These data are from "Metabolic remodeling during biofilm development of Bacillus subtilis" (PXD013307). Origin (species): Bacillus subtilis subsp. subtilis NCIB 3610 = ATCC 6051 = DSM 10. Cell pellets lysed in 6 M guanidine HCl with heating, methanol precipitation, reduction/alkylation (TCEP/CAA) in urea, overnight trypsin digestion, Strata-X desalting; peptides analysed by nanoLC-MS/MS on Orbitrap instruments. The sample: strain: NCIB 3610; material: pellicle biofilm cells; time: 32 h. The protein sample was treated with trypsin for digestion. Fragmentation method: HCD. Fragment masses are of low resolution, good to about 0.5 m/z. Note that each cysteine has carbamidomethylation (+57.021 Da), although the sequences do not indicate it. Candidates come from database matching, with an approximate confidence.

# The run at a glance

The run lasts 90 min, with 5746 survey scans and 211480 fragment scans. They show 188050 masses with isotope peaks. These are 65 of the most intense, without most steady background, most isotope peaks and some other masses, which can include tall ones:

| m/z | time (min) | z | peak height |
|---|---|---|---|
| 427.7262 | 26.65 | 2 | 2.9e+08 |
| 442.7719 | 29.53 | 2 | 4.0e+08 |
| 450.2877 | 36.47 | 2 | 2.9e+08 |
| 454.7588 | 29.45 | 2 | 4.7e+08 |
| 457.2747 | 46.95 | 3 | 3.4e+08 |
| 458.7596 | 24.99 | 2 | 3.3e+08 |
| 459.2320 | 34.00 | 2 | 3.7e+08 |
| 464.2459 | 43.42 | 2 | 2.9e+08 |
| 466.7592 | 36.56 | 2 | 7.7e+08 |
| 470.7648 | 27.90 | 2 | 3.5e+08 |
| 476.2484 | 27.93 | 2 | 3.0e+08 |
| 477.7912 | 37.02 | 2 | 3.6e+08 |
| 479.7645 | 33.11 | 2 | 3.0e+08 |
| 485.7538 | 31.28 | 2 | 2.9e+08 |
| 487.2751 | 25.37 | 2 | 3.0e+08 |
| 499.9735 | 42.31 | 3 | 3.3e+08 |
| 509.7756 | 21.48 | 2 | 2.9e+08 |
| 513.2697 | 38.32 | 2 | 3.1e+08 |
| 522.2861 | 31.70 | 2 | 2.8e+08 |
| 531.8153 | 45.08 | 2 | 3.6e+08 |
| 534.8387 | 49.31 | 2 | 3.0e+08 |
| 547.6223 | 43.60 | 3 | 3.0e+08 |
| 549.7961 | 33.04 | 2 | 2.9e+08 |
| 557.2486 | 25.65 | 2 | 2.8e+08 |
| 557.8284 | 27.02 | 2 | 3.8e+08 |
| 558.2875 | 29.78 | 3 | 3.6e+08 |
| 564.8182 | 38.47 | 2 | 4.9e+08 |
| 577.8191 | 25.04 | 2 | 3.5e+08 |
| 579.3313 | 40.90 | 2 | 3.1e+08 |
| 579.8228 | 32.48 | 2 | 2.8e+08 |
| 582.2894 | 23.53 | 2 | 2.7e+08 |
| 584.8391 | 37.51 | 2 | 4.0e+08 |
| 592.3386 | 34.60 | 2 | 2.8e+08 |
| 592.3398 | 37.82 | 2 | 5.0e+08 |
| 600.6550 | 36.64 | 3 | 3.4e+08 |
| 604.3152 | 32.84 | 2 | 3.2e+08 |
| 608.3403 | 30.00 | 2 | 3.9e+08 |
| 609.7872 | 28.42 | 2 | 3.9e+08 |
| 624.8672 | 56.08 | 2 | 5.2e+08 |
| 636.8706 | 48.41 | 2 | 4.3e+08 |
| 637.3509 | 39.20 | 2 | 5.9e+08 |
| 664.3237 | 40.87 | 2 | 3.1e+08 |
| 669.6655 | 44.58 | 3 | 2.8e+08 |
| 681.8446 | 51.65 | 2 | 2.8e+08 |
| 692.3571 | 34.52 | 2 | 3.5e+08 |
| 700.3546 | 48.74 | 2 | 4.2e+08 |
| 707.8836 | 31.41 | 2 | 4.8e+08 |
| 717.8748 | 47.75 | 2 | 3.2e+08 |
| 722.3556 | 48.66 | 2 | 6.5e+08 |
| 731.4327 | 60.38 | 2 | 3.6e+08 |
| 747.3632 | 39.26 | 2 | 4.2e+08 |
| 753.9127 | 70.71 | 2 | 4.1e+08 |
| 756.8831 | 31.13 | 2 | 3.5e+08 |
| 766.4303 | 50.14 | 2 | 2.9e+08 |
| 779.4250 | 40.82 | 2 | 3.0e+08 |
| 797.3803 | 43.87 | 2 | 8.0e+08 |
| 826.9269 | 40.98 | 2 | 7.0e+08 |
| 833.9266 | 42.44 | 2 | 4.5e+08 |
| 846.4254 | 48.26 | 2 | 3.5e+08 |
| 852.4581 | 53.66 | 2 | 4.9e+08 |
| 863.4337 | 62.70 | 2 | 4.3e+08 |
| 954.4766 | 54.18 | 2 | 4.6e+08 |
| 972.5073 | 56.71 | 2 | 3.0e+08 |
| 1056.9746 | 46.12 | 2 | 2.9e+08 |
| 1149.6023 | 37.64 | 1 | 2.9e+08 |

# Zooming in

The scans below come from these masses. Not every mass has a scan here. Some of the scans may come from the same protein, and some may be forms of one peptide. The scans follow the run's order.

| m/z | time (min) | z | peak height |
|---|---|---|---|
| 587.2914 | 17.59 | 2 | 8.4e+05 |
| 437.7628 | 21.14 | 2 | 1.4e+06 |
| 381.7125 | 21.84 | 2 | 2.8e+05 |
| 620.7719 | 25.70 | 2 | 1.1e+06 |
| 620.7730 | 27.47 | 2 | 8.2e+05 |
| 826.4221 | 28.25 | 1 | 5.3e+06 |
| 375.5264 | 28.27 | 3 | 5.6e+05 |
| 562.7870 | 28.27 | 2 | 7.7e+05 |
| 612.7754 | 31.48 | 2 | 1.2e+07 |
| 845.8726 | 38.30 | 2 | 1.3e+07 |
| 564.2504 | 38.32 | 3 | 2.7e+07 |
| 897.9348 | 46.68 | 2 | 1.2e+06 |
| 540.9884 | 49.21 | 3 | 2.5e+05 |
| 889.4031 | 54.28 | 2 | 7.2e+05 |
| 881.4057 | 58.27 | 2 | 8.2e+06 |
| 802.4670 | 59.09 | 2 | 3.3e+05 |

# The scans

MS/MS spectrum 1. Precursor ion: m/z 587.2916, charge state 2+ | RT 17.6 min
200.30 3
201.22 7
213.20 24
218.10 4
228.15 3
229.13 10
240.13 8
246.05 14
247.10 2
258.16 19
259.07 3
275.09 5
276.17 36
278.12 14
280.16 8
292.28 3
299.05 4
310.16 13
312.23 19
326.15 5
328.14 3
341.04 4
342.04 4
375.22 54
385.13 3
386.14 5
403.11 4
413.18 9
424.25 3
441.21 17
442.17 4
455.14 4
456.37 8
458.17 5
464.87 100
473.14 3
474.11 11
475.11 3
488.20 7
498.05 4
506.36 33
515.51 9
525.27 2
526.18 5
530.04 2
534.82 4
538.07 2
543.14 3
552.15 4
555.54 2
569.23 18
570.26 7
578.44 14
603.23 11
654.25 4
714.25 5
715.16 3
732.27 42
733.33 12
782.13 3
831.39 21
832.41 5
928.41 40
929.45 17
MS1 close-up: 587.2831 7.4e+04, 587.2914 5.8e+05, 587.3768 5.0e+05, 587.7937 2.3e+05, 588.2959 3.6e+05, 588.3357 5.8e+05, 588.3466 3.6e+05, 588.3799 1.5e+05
Call: SGTPVEEAQQK
Probability: 99%
From: Cyclic di-AMP synthase CdaA (cdaA, Q45589)
Peak annotations: y2 (275.09), y3 (403.11), y4 (474.11), y5 (603.23), y6 (732.27), y7 (831.39), y8 (928.41), y8^2 (464.87), y9^2 (515.51), b3 (246.05), b5 (442.17), y2-NH3 (258.16), y3-H2O (385.13), y3-NH3 (386.14), y6-H2O (714.25), y9-H2O^2 (506.36), b3-H2O (228.15), b5-H2O (424.25), a3 (218.10), parent-H2O^2 (578.44), y4 M+1 (475.11), y6-H2O M+1 (715.16), y6 M+1 (733.33), y7 M+1 (832.41), y8 M+1 (929.45)

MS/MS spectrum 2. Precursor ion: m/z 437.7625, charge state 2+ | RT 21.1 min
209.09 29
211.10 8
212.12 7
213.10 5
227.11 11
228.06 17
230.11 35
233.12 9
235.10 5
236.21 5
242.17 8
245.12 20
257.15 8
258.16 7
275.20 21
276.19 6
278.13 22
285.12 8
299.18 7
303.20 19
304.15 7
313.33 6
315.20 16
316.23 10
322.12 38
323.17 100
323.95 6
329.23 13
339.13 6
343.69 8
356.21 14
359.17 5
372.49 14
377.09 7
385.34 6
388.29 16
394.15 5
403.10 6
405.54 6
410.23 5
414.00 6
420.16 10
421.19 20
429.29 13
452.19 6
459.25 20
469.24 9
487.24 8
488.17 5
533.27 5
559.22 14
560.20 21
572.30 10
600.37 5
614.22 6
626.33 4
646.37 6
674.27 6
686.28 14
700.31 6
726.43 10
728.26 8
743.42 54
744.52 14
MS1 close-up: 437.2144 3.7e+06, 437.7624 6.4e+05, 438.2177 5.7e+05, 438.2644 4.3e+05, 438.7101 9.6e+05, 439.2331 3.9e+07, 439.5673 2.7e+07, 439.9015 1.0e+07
Call: MGNLAIKK
Probability: 99%
From: Acetyl-coenzyme A synthetase (acsA, P39062)
Peak annotations: y2 (275.20), y3 (388.29), y4 (459.25), y4^2 (230.11), y5 (572.30), y6 (686.28), y6^2 (343.69), y7 (743.42), b3 (303.20), b5 (487.24), b6 (600.37), b7 (728.26), y2-H2O (257.15), y7-NH3 (726.43), b3-H2O (285.12), b5-H2O (469.24), y7 M+1 (744.52)

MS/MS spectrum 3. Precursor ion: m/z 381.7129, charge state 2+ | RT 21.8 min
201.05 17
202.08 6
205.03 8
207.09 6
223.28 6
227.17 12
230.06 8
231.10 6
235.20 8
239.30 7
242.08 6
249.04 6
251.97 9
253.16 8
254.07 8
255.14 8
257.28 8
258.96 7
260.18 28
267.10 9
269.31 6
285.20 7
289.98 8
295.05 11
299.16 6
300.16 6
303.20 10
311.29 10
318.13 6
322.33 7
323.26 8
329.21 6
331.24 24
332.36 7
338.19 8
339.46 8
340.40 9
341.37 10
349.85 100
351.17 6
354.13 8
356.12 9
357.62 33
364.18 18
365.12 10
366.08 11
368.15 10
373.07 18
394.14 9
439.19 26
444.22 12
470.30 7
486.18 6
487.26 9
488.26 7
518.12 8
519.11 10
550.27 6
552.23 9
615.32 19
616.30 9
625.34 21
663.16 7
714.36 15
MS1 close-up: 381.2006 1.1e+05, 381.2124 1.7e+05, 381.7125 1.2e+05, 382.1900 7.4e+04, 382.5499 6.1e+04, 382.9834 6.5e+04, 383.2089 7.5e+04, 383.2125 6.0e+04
Call: M[+15.9949]GNLAIK
Probability: 90%
From: Acetyl-coenzyme A synthetase (acsA, P39062)
Peak annotations: y2 (260.18), y3 (331.24), y4 (444.22), y6 (615.32), b2 (205.03), b5-NH3 (486.18)

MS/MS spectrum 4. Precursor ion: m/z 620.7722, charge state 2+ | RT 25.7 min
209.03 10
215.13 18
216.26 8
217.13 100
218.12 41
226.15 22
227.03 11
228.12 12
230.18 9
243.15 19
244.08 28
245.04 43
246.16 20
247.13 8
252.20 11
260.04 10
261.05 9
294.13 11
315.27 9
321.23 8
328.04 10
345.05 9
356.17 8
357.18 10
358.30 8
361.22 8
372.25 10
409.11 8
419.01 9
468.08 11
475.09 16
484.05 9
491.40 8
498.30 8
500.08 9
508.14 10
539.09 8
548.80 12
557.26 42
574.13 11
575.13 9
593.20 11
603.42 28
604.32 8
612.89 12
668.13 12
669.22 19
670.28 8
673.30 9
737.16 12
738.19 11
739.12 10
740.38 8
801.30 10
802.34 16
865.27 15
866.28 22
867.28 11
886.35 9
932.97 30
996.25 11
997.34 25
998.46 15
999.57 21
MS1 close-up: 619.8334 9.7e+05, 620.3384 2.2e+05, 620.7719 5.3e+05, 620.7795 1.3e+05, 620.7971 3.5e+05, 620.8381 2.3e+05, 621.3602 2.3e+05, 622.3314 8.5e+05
Call: MLMGAGDEM[+15.9949]AAK
Probability: 90%
From: Acetyl-coenzyme A synthetase (acsA, P39062)
Peak annotations: y7 (737.16), y9 (865.27), y10 (996.25), b2 (245.04), a2 (217.13)

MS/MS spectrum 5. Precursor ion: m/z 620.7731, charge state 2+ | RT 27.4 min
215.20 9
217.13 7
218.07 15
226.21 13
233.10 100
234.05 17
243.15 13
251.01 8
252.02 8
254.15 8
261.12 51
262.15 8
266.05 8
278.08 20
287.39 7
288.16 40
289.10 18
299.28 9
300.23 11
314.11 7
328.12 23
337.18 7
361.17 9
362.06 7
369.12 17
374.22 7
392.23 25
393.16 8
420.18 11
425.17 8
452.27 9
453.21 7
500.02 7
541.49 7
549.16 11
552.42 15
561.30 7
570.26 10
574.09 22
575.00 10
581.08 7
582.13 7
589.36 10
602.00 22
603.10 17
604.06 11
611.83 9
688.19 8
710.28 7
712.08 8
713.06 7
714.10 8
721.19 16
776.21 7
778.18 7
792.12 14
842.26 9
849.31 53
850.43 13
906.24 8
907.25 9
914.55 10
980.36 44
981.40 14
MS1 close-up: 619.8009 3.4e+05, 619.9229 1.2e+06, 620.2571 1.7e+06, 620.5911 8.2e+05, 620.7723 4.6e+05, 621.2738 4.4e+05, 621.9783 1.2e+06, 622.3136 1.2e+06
Call: M[+15.9949]LMGAGDEMAAK
Probability: 99%
From: Acetyl-coenzyme A synthetase (acsA, P39062)
Peak annotations: y2 (218.07), y3 (289.10), y4 (420.18), y5 (549.16), y7 (721.19), y7^2 (361.17), y9 (849.31), y9^2 (425.17), y10 (980.36), b2 (261.12), b3 (392.23), b3-H2O (374.22), a2 (233.10), parent-H2O^2 (611.83), b3 M+1 (393.16), y9 M+1 (850.43), y10 M+1 (981.40)

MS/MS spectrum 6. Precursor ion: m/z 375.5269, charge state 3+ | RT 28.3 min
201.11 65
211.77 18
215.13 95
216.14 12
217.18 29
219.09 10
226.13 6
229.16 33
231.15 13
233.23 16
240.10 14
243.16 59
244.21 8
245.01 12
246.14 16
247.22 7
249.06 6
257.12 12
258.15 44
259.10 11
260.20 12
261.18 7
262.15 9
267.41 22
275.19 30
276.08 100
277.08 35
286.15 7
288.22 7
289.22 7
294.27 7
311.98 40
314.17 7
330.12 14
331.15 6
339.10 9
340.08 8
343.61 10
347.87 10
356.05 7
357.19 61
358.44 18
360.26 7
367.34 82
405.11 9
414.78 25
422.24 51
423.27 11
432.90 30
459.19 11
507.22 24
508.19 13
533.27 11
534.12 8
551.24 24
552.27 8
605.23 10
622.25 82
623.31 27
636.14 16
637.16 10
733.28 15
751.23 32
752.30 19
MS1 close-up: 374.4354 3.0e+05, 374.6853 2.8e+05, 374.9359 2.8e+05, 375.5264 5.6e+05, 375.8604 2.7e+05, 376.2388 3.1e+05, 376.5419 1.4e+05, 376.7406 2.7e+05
Call: EMLEAEFKK
Probability: 99%
From: Cyclic di-AMP synthase CdaA (cdaA, Q45589)
Peak annotations: y2 (275.19), y3 (422.24), y3^2 (211.77), y4 (551.24), y4^2 (276.08), y5 (622.25), y5^2 (311.98), y6 (751.23), y7^2 (432.90), y2-H2O (257.12), y2-NH3 (258.15), b3-H2O (356.05), b4-H2O^2 (243.16), y3 M+1 (423.27), y4 M+1 (552.27), y5 M+1 (623.31), y6 M+1 (752.30)

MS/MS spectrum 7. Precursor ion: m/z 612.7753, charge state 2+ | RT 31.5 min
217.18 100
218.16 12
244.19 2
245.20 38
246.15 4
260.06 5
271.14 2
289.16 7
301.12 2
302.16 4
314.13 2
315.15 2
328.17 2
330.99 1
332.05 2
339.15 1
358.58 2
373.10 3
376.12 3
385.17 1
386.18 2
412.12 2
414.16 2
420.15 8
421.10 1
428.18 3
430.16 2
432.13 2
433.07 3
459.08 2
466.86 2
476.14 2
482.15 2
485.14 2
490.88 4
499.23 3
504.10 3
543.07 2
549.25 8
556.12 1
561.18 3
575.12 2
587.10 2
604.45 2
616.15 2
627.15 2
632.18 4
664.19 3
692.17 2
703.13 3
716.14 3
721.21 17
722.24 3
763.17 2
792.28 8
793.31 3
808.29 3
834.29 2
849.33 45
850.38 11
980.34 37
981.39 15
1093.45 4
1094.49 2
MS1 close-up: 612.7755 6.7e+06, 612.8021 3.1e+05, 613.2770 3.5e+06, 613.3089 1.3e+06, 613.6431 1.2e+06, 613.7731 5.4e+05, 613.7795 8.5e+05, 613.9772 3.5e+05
Compared with scan 4, this peptide measures about 15.99 Da lighter. Shared peaks include scan 4's b2. Shifted by that mass: scan 4's y7 to 721.21, y9 to 849.33, y10 to 980.34.
Call: MLMGAGDEMAAK
Probability: 99%
From: Acetyl-coenzyme A synthetase (acsA, P39062)
Peak annotations: y3 (289.16), y4 (420.15), y5 (549.25), y6 (664.19), y7 (721.21), y8 (792.28), y9 (849.33), y10 (980.34), y11 (1093.45), b2 (245.20), b3 (376.12), b4 (433.07), b5 (504.10), b6 (561.18), a2 (217.18), y4 M+1 (421.10), y7 M+1 (722.24), y8 M+1 (793.31), y9 M+1 (850.38), y10 M+1 (981.39), y11 M+1 (1094.49)

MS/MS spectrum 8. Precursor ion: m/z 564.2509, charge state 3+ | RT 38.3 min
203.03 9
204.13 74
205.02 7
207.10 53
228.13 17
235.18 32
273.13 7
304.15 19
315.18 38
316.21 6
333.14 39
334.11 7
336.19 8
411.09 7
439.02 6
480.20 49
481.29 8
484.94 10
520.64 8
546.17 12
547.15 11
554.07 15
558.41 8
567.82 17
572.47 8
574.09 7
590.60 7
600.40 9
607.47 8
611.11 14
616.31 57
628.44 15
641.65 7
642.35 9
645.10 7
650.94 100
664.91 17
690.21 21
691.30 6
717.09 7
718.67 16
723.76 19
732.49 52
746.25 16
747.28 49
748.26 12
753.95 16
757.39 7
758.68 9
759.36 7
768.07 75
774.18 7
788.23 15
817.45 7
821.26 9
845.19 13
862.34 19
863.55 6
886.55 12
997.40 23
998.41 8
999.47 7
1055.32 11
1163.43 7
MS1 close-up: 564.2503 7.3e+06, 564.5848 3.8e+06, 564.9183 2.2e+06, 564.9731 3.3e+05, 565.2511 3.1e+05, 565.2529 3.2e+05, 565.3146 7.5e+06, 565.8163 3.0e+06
Call: KDKEYGFDTDGMER
Probability: 90%
From: DUF4467 domain-containing protein (SC09_Contig19orf00098, A0A0D1L091)
Peak annotations: y2 (304.15), y5 (607.47), b5^2 (333.14), b10^2 (600.40), b13^2 (758.68), y6-H2O (690.21), parent-H2O^3 (558.41)

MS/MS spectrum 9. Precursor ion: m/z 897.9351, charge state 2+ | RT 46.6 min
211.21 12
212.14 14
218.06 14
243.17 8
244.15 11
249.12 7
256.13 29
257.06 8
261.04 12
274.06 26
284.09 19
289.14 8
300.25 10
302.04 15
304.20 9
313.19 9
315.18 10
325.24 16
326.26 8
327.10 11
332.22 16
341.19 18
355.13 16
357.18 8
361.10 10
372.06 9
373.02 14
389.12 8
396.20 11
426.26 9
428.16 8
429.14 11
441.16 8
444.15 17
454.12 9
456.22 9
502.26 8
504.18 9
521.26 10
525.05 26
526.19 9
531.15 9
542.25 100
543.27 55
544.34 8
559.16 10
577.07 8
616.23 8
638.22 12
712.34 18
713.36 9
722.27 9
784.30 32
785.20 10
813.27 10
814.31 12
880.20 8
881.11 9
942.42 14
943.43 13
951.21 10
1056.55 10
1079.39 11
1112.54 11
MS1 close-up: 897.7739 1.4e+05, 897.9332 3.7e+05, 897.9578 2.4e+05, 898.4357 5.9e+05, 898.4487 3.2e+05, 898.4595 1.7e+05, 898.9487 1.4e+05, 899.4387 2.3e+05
Call: DTGMGDYIETGIPLNAK
Probability: 99%
From: Cyclic di-AMP synthase CdaA (cdaA, Q45589)
Peak annotations: y2 (218.06), y3 (332.22), y5 (542.25), y7 (712.34), y8 (813.27), y9 (942.42), b3 (274.06), b6 (577.07), y4-NH3 (428.16), b5-H2O (444.15), b6-H2O (559.16), y7 M+1 (713.36)

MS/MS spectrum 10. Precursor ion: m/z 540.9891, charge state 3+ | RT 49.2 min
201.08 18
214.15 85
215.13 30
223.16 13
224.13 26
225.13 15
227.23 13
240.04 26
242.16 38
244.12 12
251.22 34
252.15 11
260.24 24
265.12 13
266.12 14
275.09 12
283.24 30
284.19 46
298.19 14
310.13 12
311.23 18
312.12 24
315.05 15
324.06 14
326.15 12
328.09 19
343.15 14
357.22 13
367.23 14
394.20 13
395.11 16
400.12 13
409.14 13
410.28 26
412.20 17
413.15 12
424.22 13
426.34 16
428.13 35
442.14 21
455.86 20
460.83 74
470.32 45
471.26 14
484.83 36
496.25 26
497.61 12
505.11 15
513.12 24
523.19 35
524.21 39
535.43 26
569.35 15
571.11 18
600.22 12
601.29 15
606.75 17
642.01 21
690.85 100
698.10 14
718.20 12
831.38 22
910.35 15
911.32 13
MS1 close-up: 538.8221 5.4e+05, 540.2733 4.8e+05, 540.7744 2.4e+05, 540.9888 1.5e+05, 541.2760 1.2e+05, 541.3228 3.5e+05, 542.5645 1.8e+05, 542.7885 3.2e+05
Call: QIPAAFSSHIVPILK
Probability: 99%
From: Multidrug transporter protein MdtP (mdtP, O32182)
Peak annotations: y2 (260.24), y4 (470.32), y5 (569.35), y9^2 (497.61), y10^2 (571.11), y12^2 (642.01), y13^2 (690.85), y13^3 (460.83), b2 (242.16), b2-H2O (224.13), a2 (214.15), a3 (311.23), b4 or y7^2 (410.28), y4 M+1 (471.26)

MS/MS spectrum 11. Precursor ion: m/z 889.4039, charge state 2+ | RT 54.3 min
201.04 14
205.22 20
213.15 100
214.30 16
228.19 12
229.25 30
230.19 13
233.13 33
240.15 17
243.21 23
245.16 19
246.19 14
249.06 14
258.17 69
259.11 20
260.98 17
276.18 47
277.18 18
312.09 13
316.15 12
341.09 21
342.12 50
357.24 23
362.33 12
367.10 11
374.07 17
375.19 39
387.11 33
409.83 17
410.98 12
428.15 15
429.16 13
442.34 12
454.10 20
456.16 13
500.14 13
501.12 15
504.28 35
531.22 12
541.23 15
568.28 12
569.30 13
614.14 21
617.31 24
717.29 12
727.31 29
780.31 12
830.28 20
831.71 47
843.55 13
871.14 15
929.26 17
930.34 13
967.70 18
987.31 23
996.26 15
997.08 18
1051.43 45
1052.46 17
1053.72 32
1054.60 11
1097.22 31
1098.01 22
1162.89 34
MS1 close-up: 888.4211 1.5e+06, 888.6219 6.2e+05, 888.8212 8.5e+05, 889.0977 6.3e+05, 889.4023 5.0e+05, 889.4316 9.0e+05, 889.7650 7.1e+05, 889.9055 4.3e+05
Call: AWELNLPAGDLSTM[+15.9949]ED
Probability: 90%
From: Acetyl-coenzyme A synthetase (acsA, P39062)
Peak annotations: y10 (1051.43), b2 (258.17), b3 (387.11), b4 (500.14), b5 (614.14), b6 (727.31), b2-H2O (240.15), y10 M+1 (1052.46)

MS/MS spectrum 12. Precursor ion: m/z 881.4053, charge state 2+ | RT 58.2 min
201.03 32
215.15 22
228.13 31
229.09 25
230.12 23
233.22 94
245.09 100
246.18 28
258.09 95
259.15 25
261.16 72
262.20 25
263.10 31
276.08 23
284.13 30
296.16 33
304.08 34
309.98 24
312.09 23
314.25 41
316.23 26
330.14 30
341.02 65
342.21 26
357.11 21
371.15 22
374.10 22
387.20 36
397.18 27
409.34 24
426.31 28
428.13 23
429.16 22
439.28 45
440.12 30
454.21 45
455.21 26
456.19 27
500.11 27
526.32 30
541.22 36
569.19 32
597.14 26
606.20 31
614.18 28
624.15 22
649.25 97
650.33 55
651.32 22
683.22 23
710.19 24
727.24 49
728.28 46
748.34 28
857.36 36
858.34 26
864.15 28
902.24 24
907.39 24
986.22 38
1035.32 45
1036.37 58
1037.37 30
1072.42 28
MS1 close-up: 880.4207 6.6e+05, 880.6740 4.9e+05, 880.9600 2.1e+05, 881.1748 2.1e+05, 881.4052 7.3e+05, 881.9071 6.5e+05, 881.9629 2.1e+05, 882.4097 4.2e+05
Relative to scan 11, the neutral mass is about 16.00 Da lighter. Shared peaks include scan 11's b2, b3, b4, b5 and b6. Shifted by that mass: that scan's y10 to 1035.32.
Call: AWELNLPAGDLSTMED
Probability: 90%
From: Acetyl-coenzyme A synthetase (acsA, P39062)
Peak annotations: y2 (263.10), y10 (1035.32), b2 (258.09), b3 (387.20), b4 (500.11), b5 (614.18), b6 (727.24), b5-NH3 (597.14), b6-NH3 (710.19)

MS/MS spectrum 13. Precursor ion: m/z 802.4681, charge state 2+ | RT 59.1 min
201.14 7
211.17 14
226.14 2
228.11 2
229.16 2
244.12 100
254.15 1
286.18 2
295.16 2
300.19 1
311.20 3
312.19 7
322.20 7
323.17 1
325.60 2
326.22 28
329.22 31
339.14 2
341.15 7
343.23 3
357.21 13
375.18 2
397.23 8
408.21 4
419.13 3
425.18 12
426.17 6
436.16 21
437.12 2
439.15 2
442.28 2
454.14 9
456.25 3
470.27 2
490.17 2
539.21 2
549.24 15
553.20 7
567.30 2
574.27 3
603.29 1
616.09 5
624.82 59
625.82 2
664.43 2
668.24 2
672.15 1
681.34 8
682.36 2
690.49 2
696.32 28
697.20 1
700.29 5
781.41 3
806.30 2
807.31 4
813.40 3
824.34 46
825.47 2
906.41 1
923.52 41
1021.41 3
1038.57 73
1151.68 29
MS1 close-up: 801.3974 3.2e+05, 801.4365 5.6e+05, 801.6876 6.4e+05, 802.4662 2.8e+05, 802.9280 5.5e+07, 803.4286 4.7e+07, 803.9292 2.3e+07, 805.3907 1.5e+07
Call: [-17.0265]-QIPAAFSSHIVPILK
Probability: 40%
Other possibilities: another sequence or form - 60%
From: Multidrug transporter protein MdtP (mdtP, O32182), if the peptide is right
Peak annotations: y4 (470.27), y8^2 (454.14), b3 (322.20), b7-NH3 (681.34), a5 (436.16)

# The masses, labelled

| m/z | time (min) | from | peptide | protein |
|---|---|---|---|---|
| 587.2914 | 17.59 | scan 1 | SGTPVEEAQQK | cdaA |
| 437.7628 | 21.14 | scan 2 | MGNLAIKK | acsA |
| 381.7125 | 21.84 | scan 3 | M[+15.9949]GNLAIK | acsA |
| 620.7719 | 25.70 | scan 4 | MLMGAGDEM[+15.9949]AAK | acsA |
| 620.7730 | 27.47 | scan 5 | M[+15.9949]LMGAGDEMAAK | acsA |
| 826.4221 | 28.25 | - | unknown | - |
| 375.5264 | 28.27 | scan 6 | EMLEAEFKK | cdaA |
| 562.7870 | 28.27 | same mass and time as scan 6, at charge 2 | EMLEAEFKK | cdaA |
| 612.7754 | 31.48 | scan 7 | MLMGAGDEMAAK | acsA |
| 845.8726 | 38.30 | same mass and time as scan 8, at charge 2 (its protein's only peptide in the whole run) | KDKEYGFDTDGMER | DUF4467 domain-containing protein (A0A0D1L091) (rests on one peptide) |
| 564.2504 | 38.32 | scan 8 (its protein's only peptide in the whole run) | KDKEYGFDTDGMER | DUF4467 domain-containing protein (A0A0D1L091) (rests on one peptide) |
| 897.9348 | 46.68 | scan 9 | DTGMGDYIETGIPLNAK | cdaA |
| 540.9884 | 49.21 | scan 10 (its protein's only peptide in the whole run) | QIPAAFSSHIVPILK | mdtP (rests on one peptide) |
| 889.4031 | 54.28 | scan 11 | AWELNLPAGDLSTM[+15.9949]ED | acsA |
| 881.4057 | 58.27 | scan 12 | AWELNLPAGDLSTMED | acsA |
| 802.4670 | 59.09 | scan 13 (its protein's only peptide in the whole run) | [-17.0265]-QIPAAFSSHIVPILK (only a guess) | mdtP, if the peptide is right (rests on one peptide) |

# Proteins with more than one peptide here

- Scans 1, 6 and 9: 3 peptides of Cyclic di-AMP synthase CdaA (cdaA, Q45589). These scans cover residues 101-111, 137-153 and 247-255 of its 273 residues.
- Scans 2, 3, 4, 5, 7, 11 and 12: 4 peptides of Acetyl-coenzyme A synthetase (acsA, P39062). These scans cover residues 309-320, 403-410 and 557-572 of its 572 residues.